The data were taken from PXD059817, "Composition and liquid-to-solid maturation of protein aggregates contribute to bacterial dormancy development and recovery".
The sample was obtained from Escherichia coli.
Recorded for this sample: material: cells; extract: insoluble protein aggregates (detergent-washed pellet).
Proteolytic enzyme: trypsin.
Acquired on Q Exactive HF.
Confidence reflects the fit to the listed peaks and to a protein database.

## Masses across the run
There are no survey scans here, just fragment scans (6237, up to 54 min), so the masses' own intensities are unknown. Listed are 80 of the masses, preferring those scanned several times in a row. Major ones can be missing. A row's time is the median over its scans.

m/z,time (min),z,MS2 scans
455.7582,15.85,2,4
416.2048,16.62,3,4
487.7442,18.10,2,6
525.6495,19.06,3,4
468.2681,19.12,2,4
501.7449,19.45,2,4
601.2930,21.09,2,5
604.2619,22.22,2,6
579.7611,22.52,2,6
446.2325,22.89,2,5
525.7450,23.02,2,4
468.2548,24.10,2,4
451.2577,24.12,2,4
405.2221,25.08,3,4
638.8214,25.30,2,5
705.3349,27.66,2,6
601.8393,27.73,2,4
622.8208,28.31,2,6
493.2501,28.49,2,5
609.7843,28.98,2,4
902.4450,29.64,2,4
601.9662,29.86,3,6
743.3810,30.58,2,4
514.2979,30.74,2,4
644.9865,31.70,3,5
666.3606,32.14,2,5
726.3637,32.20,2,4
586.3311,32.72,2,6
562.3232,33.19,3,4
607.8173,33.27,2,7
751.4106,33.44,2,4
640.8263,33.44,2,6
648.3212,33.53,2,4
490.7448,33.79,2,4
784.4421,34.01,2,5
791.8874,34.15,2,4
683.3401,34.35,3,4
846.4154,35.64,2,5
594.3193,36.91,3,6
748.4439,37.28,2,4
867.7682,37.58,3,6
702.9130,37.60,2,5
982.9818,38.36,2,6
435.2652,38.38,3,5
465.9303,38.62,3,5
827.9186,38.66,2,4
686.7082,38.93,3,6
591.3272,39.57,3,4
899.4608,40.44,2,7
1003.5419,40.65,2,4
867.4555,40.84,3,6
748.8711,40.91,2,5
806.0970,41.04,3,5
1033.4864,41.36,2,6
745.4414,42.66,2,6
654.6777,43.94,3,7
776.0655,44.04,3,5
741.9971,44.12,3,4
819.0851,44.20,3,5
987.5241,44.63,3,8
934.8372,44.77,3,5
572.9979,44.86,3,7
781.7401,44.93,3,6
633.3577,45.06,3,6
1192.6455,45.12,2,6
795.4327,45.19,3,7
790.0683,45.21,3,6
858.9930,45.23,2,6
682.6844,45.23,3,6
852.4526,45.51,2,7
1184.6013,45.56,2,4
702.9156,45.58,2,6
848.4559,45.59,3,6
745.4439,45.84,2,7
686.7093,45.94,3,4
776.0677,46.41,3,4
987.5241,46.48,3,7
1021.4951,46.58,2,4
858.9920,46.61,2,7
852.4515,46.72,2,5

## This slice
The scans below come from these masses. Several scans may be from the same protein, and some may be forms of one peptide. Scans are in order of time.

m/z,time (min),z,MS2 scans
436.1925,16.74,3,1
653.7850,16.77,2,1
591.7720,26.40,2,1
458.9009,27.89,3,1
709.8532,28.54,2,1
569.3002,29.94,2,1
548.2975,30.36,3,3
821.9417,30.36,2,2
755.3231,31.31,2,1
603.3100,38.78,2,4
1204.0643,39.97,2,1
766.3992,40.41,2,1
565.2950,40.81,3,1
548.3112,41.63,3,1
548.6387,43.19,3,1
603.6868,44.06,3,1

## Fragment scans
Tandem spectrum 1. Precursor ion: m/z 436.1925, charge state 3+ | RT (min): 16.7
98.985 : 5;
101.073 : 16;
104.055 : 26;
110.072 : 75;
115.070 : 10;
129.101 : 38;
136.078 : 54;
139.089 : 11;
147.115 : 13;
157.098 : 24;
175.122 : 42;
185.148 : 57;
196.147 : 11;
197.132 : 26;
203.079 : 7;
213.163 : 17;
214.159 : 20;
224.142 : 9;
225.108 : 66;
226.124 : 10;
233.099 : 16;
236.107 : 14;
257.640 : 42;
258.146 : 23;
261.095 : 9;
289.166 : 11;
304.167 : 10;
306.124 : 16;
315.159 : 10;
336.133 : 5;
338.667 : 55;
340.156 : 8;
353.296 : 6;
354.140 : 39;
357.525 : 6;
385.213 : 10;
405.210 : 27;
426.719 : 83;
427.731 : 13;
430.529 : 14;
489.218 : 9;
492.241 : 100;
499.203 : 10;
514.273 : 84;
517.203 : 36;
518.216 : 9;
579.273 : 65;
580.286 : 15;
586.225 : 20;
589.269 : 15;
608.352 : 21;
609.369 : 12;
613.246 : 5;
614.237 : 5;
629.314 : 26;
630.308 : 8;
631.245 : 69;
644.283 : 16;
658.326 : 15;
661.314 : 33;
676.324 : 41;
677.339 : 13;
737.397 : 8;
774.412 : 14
Fragment annotation: 110.072 imm(H), 136.078 imm(Y), 175.122 y1, 336.133 b3-H2O, 338.667 y6++, 354.140 b3, 405.210 y3, 492.241 y4, 517.203 b4, 579.273 y5, 631.245 b5, 676.324 y6
Peptide matches:
1. HSEYNPSSTER (0.99)

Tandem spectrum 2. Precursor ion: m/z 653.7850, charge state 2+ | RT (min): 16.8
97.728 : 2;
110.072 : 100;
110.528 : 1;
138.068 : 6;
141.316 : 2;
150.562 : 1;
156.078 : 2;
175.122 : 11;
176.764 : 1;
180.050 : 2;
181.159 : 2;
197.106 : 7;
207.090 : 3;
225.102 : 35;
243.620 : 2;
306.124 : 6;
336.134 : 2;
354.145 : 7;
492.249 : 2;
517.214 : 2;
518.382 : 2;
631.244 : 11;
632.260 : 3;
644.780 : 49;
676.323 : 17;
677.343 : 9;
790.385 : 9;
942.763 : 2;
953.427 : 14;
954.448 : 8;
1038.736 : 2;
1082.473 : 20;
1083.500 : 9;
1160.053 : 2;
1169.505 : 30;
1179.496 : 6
The same neutral mass as scan 1, in a different charge state and at about the same time. Shared peaks include scan 1's b3, b4, b5, y1, y4 and y6.
Fragment annotation: 110.072 imm(H), 175.122 y1, 197.106 a2, 207.090 b2-H2O, 225.102 b2, 336.134 b3-H2O, 354.145 b3, 492.249 y4, 517.214 b4, 631.244 b5, 644.780 prec-H2O++, 676.323 y6, 790.385 y7, 953.427 y8, 1082.473 y9, 1169.505 y10
Peptide matches:
1. HSEYNPSSTER (0.99)

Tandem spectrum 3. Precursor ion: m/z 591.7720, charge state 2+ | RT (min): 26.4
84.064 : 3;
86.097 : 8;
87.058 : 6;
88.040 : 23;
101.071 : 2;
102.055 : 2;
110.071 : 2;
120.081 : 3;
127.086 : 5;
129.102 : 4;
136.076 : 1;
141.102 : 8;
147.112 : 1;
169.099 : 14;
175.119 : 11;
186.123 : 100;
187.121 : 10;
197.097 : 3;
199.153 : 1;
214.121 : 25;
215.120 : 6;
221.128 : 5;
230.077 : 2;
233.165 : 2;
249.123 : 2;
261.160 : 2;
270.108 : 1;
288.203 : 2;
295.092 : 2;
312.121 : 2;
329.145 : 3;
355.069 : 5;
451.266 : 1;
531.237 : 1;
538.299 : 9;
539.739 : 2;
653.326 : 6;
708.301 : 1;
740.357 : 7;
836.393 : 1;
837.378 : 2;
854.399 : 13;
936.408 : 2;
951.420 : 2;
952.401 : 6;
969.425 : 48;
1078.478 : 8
Fragment annotation: 86.097 imm(L/I), 88.040 imm(D), 136.076 imm(Y), 175.119 y1, 186.123 a2, 214.121 b2, 230.077 internal-DN, 288.203 y2, 312.121 b3-NH3, 329.145 b3, 451.266 y3, 538.299 y4, 653.326 y5, 740.357 y6, 836.393 y7-H2O, 837.378 y7-NH3, 854.399 y7, 951.420 y8-H2O, 952.401 y8-NH3, 969.425 y8
Peptide matches:
1. NVDNSDSYLR (0.99)

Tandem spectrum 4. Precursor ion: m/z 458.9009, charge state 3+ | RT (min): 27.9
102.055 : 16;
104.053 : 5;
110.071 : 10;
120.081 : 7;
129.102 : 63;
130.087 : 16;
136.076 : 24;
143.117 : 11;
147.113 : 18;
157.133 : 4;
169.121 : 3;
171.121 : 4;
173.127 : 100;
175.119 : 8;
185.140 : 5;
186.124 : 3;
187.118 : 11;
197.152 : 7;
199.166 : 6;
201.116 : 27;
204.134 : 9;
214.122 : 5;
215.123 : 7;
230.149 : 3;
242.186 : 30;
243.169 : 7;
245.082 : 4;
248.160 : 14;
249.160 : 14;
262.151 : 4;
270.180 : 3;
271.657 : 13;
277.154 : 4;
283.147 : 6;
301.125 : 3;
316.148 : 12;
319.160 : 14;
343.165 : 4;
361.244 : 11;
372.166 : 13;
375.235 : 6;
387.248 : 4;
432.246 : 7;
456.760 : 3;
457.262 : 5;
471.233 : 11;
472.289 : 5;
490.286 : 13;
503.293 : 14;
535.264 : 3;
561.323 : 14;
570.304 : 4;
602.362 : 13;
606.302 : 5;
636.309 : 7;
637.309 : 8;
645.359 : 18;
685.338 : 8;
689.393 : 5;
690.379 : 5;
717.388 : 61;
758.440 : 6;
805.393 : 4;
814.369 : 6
Fragment annotation: 102.055 imm(E), 110.071 imm(H), 129.102 y1-H2O, 130.087 y1-NH3, 136.076 imm(Y), 147.113 y1, 230.149 y2-H2O, 248.160 y2, 343.165 b6++, 361.244 y3, 372.166 b3, 471.233 b4, 490.286 y4, 561.323 y5, 570.304 b5, 805.393 y7, 814.369 b7
Peptide matches:
1. AYHVVDEAELTK (0.99)
Apparently also in the isolation window: SIDVQISR [z=2] - 175.119 y1, 262.151 y2, 316.148 b3, 375.235 y3, 503.293 y4, 602.362 y5, 717.388 y6

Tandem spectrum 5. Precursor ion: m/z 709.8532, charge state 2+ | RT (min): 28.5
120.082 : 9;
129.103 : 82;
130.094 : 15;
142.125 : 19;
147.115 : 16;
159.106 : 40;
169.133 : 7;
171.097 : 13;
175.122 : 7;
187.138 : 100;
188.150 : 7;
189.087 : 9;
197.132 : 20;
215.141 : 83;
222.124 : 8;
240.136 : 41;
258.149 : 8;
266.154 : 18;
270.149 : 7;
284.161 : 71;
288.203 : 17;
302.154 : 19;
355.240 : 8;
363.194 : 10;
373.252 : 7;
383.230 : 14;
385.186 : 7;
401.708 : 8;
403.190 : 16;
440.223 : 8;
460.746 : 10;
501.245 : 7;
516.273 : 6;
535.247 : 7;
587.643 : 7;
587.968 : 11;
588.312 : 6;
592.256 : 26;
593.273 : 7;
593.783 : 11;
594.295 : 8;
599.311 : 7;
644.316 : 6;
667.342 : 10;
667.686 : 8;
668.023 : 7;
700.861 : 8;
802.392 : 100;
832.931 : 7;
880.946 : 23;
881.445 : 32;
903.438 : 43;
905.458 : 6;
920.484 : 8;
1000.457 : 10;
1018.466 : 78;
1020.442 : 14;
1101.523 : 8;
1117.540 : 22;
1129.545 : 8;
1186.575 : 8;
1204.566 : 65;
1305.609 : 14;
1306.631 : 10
Fragment annotation: 129.103 y1-H2O, 147.115 y1, 189.087 internal-TS, 197.132 b2-H2O, 215.141 b2, 258.149 y2-H2O, 284.161 b3-H2O, 363.194 y3, 383.230 b4-H2O, 401.708 y8++, 516.273 b5, 592.256 y6, 593.783 y12-H2O++, 599.311 b6-H2O, 644.316 y13-H2O++, 700.861 prec-H2O++, 802.392 y8, 903.438 y9, 1000.457 y10-H2O, 1018.466 y10, 1117.540 y11, 1186.575 y12-H2O, 1204.566 y12, 1305.609 y13
Peptide matches:
1. ITSVDTPLGGDSEK (0.99)

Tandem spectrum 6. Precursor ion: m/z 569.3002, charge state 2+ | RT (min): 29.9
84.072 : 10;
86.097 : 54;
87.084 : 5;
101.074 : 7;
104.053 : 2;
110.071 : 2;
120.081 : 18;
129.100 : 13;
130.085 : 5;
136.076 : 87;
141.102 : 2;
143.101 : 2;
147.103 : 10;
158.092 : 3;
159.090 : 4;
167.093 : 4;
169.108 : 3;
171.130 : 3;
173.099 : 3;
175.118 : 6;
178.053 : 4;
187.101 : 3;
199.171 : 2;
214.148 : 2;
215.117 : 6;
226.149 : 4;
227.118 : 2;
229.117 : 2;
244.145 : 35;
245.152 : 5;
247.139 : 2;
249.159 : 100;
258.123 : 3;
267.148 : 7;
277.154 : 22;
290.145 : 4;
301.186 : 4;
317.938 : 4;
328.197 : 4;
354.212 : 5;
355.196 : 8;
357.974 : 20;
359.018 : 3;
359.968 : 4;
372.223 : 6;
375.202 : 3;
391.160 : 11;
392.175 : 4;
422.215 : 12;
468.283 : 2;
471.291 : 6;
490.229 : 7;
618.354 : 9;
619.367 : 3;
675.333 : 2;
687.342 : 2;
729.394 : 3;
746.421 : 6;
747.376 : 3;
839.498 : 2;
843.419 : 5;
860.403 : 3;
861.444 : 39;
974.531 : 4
Fragment annotation: 86.097 imm(L/I), 120.081 imm(F), 130.085 y1-NH3, 136.076 imm(Y), 229.117 internal-ID, 249.159 a2, 277.154 b2, 354.212 y3-H2O, 355.196 y3-NH3, 372.223 y3, 375.202 internal-QFV, 391.160 internal-DQF, 392.175 b3, 471.291 y4, 490.229 internal-DQFV, 618.354 y5, 729.394 y6-NH3, 746.421 y6, 861.444 y7, 974.531 y8
Peptide matches:
1. YIDQFVQPK (0.99)

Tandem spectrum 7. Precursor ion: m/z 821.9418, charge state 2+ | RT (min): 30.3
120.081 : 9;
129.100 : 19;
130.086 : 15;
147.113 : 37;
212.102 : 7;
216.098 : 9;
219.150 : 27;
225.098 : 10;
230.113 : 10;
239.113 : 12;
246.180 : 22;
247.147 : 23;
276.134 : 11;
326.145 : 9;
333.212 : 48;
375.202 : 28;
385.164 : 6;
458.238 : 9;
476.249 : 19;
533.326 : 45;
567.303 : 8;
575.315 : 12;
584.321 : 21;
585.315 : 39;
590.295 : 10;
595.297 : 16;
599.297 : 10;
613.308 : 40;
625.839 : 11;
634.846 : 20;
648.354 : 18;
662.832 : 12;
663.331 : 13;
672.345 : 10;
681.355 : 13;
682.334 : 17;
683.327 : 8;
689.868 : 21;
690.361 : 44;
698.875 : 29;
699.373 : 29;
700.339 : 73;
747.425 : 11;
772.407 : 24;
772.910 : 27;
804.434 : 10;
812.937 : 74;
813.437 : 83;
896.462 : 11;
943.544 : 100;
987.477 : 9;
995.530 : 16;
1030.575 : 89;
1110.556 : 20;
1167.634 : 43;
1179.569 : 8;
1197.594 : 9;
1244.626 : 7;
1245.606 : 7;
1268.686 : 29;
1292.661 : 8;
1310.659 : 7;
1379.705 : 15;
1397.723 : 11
Fragment annotation: 120.081 imm(F), 129.100 y1-H2O, 130.086 y1-NH3, 147.113 y1, 212.102 internal-QT-H2O, 219.150 a2, 225.098 internal-HS, 230.113 internal-QT, 239.113 internal-TH, 246.180 y2, 247.147 b2, 276.134 internal-FQ, 326.145 internal-THS, 333.212 y3, 375.202 b3, 458.238 b4-H2O, 476.249 b4, 533.326 y5, 575.315 y11-H2O++, 584.321 y11++, 585.315 a5, 590.295 b11-H2O++, 595.297 b5-H2O, 599.297 b11++, 613.308 b5, 625.839 y12-H2O++, 634.846 y12++, 648.354 y6, 672.345 a6, 682.334 b6-H2O, 689.868 y13-H2O++, 698.875 y13++, 699.373 y13++ isotope, 700.339 b6, 747.425 y7, 772.407 y14++, 772.910 y14++ isotope, 812.937 prec-H2O++, 813.437 prec-H2O++ isotope, 896.462 b8, 943.544 y9, 995.530 b9, 1030.575 y10, 1110.556 b10, 1167.634 y11, 1179.569 b11-H2O, 1197.594 b11, 1268.686 y12, 1292.661 b12-H2O, 1379.705 b13-H2O
Peptide matches:
1. VFQTHSPVVDSISVK (0.99)

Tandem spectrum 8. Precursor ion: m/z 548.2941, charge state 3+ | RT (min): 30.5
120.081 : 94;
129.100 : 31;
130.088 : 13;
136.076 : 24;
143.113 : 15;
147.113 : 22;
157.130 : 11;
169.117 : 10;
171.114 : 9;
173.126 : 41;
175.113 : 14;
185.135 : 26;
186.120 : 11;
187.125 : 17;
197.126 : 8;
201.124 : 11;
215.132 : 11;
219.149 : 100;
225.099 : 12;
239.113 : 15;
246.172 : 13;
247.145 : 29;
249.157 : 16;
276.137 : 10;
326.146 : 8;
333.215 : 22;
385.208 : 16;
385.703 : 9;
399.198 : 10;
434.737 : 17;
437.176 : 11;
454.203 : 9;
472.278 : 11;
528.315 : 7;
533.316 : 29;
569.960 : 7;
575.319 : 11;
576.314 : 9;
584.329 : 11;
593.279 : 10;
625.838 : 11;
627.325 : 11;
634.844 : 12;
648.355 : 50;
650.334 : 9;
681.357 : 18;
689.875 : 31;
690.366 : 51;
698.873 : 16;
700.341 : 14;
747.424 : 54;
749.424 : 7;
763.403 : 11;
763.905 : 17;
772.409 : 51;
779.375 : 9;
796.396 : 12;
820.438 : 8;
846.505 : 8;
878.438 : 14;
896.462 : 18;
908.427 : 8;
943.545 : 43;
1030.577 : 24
The same neutral mass as scan 7, at another charge and at about the same time. Shared peaks include scan 7's y6, y7, y9, y10, y11++, y12++, y13++ and y14++.
Fragment annotation: 120.081 imm(F), 130.088 y1-NH3, 147.113 y1, 201.124 internal-SI, 219.149 a2, 225.099 internal-HS, 239.113 internal-TH, 247.145 b2, 276.137 internal-FQ, 326.146 internal-THS, 333.215 y3, 399.198 b7++, 454.203 internal-QTHS, 472.278 y9++, 575.319 y11-H2O++, 584.329 y11++, 625.838 y12-H2O++, 634.844 y12++, 648.355 y6, 689.875 y13-H2O++, 690.366 y13-NH3++, 698.873 y13++, 700.341 b6, 747.424 y7, 763.403 y14-H2O++, 763.905 y14-NH3++, 772.409 y14++, 779.375 b7-H2O, 846.505 y8, 896.462 b8, 943.545 y9, 1030.577 y10
Peptide matches:
1. VFQTHSPVVDSISVK (0.90)

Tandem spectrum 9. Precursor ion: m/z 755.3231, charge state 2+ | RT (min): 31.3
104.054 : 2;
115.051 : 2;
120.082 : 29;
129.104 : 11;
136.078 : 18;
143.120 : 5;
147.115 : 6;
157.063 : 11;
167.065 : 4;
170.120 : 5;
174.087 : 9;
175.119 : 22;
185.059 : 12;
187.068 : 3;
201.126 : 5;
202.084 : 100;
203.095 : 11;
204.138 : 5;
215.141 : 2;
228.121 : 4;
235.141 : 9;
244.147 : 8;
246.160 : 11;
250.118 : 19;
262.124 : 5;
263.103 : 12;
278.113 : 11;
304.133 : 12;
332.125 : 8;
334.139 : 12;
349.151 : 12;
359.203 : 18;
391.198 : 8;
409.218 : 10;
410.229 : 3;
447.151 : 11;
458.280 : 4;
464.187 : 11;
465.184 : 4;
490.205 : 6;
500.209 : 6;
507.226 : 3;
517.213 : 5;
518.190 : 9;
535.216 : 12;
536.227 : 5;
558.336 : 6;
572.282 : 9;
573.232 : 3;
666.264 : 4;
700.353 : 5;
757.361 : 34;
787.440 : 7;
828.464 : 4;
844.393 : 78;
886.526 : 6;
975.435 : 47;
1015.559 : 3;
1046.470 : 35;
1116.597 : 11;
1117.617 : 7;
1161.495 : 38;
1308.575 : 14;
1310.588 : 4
Fragment annotation: 104.054 imm(M), 120.082 imm(F), 136.078 imm(Y), 174.087 a2, 175.119 y1, 185.059 b2-NH3, 202.084 b2, 246.160 y2, 263.103 internal-FD, 332.125 b3-NH3, 334.139 internal-FDA, 349.151 b3, 409.218 y3, 447.151 b4-NH3, 518.190 b5-NH3, 535.216 b5, 572.282 y4, 666.264 b6, 757.361 y6, 844.393 y7, 975.435 y8, 1046.470 y9, 1161.495 y10, 1308.575 y11
Peptide matches:
1. SNFDAMSGQYYAR (0.99)

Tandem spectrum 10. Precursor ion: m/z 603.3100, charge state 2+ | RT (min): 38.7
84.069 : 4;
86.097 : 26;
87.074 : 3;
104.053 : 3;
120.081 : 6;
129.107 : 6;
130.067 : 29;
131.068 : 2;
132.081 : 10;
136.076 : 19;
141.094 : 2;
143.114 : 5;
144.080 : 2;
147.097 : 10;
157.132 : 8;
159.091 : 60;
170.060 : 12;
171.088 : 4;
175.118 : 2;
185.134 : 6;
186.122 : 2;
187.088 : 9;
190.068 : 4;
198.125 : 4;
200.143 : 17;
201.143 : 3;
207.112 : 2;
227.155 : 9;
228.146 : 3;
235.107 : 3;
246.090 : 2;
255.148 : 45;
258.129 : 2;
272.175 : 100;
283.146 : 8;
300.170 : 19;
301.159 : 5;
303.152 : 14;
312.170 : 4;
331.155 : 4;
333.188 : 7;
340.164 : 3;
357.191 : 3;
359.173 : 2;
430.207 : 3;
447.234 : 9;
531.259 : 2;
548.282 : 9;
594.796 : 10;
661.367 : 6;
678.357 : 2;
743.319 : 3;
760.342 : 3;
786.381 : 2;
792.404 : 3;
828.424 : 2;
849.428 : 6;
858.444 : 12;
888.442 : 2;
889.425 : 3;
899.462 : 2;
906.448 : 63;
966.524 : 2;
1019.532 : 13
Fragment annotation: 86.097 imm(L/I), 104.053 imm(M), 159.091 imm(W), 246.090 internal-GGM, 272.175 a2, 300.170 b2, 333.188 y2, 357.191 b3, 359.173 internal-LGGM, 430.207 y3-NH3, 447.234 y3, 531.259 y4-NH3, 548.282 y4, 594.796 prec-NH3++, 661.367 y5, 792.404 y6, 849.428 y7, 888.442 y8-H2O, 889.425 y8-NH3, 906.448 y8, 1019.532 y9
Peptide matches:
1. WLGGMLTNWK (0.99)

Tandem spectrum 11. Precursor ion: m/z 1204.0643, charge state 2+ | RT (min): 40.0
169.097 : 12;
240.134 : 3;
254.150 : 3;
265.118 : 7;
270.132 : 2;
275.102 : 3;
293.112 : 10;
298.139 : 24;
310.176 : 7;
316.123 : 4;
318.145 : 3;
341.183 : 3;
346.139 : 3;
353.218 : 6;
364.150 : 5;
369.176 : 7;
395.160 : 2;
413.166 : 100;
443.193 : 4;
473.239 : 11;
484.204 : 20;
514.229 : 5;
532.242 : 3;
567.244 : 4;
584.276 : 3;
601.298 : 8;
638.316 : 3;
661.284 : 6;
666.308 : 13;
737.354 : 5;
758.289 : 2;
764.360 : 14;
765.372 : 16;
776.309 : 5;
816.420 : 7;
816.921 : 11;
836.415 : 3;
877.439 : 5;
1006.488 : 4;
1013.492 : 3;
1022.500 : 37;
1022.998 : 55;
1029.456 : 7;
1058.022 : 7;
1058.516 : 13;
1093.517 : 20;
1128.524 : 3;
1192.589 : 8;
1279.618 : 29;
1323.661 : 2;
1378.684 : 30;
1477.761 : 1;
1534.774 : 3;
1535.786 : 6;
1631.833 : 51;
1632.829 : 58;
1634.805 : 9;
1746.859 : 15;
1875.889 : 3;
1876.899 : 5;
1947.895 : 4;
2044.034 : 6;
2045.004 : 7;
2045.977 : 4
Fragment annotation: 169.097 internal-AP, 240.134 internal-APA, 254.150 internal-PGV, 265.118 a2, 275.102 b2-H2O, 293.112 b2, 298.139 internal-PAE, 310.176 y2, 346.139 b3-H2O, 353.218 internal-PGVV, 364.150 b3, 369.176 internal-APAE, 413.166 internal-PAED, 443.193 b4-H2O, 473.239 y3, 514.229 b5-H2O, 532.242 b5, 567.244 internal-PAEDPG, 584.276 y4-NH3, 601.298 y4, 661.284 b6, 764.360 y5, 776.309 b7, 816.420 y14++, 816.921 y14++ isotope, 877.439 y6, 1006.488 y7, 1013.492 y18-H2O++, 1022.500 y18++, 1022.998 y18++ isotope, 1029.456 b10, 1058.022 y19++, 1058.516 y19++ isotope, 1093.517 y8, 1128.524 b11, 1192.589 y9, 1279.618 y10, 1378.684 y11, 1477.761 y12, 1534.774 y13, 1535.786 y13 isotope, 1631.833 y14, 1632.829 y14 isotope, 1746.859 y15, 1875.889 y16, 1876.899 y16 isotope
Peptide matches:
1. EYAPAEDPGVVSVSEIYQYYK (0.99)

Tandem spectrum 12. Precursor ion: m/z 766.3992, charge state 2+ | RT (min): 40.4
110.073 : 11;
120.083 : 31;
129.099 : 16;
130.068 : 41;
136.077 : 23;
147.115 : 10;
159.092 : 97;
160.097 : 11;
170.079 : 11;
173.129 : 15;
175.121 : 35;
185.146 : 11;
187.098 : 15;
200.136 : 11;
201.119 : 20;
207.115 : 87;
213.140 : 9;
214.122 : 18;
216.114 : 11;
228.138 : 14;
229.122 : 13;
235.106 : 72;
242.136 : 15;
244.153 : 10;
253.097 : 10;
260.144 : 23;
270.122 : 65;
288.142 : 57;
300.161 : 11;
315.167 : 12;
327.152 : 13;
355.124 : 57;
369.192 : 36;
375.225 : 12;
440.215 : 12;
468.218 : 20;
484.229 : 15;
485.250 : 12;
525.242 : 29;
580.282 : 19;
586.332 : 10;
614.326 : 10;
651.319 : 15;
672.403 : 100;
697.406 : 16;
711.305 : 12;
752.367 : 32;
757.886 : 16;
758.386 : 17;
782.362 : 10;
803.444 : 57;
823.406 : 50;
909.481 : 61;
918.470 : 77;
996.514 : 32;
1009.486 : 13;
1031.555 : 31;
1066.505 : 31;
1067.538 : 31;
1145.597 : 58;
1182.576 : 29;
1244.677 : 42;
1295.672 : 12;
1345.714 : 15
Fragment annotation: 159.092 imm(W), 160.097 imm(W) isotope, 175.121 y1, 270.122 b2-H2O, 315.167 internal-TVN, 369.192 b3-H2O, 586.332 a5, 614.326 b5, 672.403 y6, 757.886 prec-NH3++, 758.386 prec-NH3++ isotope, 803.444 y7, 918.470 y8, 1031.555 y9, 1145.597 y10, 1244.677 y11, 1345.714 y12
Peptide matches:
1. WTVNLDMPSLSLR (0.99)

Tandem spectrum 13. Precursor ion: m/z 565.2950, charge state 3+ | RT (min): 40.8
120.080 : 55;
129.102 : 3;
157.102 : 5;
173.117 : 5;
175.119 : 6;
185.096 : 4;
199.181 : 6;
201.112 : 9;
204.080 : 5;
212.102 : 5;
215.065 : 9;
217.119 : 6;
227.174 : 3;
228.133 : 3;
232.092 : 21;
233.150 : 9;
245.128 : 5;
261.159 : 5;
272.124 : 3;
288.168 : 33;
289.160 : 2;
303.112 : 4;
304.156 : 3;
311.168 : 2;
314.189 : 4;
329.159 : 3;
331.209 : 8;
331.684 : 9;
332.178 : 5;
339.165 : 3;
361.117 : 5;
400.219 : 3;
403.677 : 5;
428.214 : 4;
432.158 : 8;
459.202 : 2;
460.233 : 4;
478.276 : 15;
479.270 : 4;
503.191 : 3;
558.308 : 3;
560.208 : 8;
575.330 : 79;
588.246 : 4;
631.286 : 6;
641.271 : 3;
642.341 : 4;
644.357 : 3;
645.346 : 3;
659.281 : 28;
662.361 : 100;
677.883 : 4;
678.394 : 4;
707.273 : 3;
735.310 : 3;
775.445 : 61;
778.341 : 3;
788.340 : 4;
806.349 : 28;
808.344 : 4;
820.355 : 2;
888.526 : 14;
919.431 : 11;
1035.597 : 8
Fragment annotation: 120.080 imm(F), 175.119 y1, 199.181 internal-LI-CO, 204.080 a2, 227.174 internal-LI, 228.133 internal-AGV, 245.128 internal-PF, 261.159 internal-FL, 272.124 internal-AEA, 288.168 y5++, 303.112 b3, 331.209 y3, 331.684 y6++, 361.117 internal-C(cam)AE, 432.158 b4, 478.276 y4, 503.191 b5, 558.308 y5-NH3, 560.208 b6, 575.330 y5, 631.286 a7, 641.271 b7-H2O, 659.281 b7, 662.361 y6, 775.445 y7, 788.340 b8-H2O, 806.349 b8, 888.526 y8, 919.431 b9, 1035.597 y9
Peptide matches:
1. AC(cam)AEAGVFLISPFVGR (0.99)

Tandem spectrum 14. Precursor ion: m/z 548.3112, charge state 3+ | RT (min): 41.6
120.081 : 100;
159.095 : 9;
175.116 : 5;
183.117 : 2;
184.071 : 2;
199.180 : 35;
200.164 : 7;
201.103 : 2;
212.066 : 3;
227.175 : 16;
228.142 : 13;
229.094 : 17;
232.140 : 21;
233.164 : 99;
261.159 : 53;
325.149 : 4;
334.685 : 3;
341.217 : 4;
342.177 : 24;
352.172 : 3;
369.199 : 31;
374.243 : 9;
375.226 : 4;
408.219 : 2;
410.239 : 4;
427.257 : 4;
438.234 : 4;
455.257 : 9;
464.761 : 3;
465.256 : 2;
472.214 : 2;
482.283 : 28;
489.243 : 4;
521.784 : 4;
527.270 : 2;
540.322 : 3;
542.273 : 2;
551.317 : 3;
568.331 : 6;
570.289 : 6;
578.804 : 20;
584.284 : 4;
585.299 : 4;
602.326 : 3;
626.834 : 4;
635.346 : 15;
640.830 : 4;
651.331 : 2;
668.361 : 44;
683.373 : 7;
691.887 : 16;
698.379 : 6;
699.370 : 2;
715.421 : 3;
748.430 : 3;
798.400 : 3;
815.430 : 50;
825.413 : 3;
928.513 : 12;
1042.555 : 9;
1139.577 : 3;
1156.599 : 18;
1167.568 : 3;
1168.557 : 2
Fragment annotation: 120.081 imm(F), 175.116 y1, 199.180 internal-LL-CO, 227.175 internal-LL, 229.094 internal-NN, 232.140 y2, 233.164 a2, 261.159 b2, 334.685 y5++, 341.217 internal-LIN, 342.177 internal-INN, 352.172 y3-NH3, 369.199 y3, 374.243 b3, 408.219 y6++, 464.761 y7++, 465.256 y4-NH3, 482.283 y4, 489.243 internal-NNLF, 521.784 y8++, 570.289 y9-NH3++, 578.804 y9++, 626.834 y10-NH3++, 635.346 y10++, 651.331 y5-NH3, 668.361 y5, 683.373 y11-NH3++, 691.887 y11++, 698.379 b6-NH3, 748.430 y12++, 798.400 y6-NH3, 815.430 y6, 928.513 y7, 1042.555 y8, 1139.577 y9-NH3, 1156.599 y9
Peptide matches:
1. FLLINNLFWLHGR (0.99)

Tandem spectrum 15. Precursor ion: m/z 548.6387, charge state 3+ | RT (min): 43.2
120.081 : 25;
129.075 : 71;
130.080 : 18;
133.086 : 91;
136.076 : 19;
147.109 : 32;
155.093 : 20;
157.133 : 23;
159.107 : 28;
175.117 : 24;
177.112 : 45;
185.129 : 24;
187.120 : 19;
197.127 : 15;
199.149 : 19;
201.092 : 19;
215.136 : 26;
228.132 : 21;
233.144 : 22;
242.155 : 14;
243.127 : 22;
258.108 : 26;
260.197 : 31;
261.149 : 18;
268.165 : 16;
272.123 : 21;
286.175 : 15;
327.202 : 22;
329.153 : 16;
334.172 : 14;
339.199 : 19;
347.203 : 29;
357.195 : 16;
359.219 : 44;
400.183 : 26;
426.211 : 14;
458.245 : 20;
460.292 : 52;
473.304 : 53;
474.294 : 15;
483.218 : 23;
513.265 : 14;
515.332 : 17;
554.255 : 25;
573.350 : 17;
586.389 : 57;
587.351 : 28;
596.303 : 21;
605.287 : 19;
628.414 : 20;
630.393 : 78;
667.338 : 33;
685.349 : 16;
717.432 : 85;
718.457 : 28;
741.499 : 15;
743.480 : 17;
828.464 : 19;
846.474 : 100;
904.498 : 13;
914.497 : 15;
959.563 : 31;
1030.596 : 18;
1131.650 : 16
Fragment annotation: 258.108 b3, 260.197 y2, 268.165 internal-ALT-H2O, 272.123 internal-AEA, 286.175 internal-ALT, 327.202 internal-INV, 359.219 y6++, 400.183 b5, 458.245 internal-MINV, 473.304 y4, 513.265 b6, 586.389 y5, 596.303 b7-H2O, 667.338 b8-H2O, 685.349 b8, 717.432 y6, 828.464 y7-H2O, 846.474 y7, 959.563 y8, 1030.596 y9, 1131.650 y10
Peptide matches:
1. GAEAALTALEMINVLK (0.99)

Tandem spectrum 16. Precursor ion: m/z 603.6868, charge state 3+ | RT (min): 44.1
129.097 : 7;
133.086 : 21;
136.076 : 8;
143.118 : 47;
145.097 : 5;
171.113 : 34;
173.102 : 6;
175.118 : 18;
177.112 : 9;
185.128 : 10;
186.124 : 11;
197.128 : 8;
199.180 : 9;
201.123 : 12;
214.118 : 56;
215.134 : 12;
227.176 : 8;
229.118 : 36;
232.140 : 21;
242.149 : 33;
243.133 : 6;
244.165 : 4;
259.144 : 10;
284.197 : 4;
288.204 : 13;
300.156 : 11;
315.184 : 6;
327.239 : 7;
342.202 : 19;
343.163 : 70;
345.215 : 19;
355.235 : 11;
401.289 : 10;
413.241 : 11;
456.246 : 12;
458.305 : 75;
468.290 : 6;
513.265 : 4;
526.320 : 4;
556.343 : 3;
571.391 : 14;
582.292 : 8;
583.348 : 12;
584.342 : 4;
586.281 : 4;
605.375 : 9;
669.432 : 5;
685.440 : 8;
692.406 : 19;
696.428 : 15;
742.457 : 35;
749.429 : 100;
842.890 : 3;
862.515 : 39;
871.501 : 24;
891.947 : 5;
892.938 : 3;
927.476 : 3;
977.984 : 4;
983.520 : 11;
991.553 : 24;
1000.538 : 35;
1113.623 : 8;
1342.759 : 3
Fragment annotation: 143.118 a2, 171.113 b2, 175.118 y1, 242.149 b3, 284.197 internal-LGL, 288.204 y2, 327.239 a4, 342.202 internal-LLD, 355.235 b4, 401.289 y3, 413.241 internal-ALLD, 458.305 y4, 571.391 y5, 583.348 b6, 685.440 y6, 696.428 b7, 742.457 y7, 871.501 y8, 983.520 y9-NH3, 1000.538 y9, 1113.623 y10
Peptide matches:
1. GLALLDLIEEGNLGLIR (0.99)

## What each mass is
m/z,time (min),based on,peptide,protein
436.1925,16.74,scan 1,HSEYNPSSTER,yhhW
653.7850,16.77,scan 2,HSEYNPSSTER,yhhW
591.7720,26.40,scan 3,NVDNSDSYLR,glaH
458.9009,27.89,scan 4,AYHVVDEAELTK,yfiF
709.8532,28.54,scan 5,ITSVDTPLGGDSEK,rpoS
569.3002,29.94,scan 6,YIDQFVQPK,glaH
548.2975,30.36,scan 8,VFQTHSPVVDSISVK,rplS
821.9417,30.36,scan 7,VFQTHSPVVDSISVK,rplS
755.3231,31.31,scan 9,SNFDAMSGQYYAR,glaH
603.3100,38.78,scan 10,WLGGMLTNWK,rpsB
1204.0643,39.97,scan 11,EYAPAEDPGVVSVSEIYQYYK,talB
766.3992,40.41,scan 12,WTVNLDMPSLSLR,bamB
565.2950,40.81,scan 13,AC(cam)AEAGVFLISPFVGR,talB (or a close relative)
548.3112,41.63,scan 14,FLLINNLFWLHGR,glaH
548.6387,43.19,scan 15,GAEAALTALEMINVLK,ribH
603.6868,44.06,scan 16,GLALLDLIEEGNLGLIR,rpoS

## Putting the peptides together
- Scans 3, 6, 9 and 14: 4 peptides of Glutarate 2-hydroxylase (glaH, Q8X954). These scans cover residues 125-137, 142-151, 243-251 and 282-294 of its 325 residues.
- Scans 5 and 16: 2 peptides of RNA polymerase sigma factor RpoS (rpoS, P13445). These scans cover residues 113-129 and 219-232 of its 330 residues.
- Scans 11 and 13: 2 peptides of Transaldolase B (talB, P0A871). These scans cover residues 166-181 and 194-214 of its 317 residues. 1 of the peptides could also come from a close relative.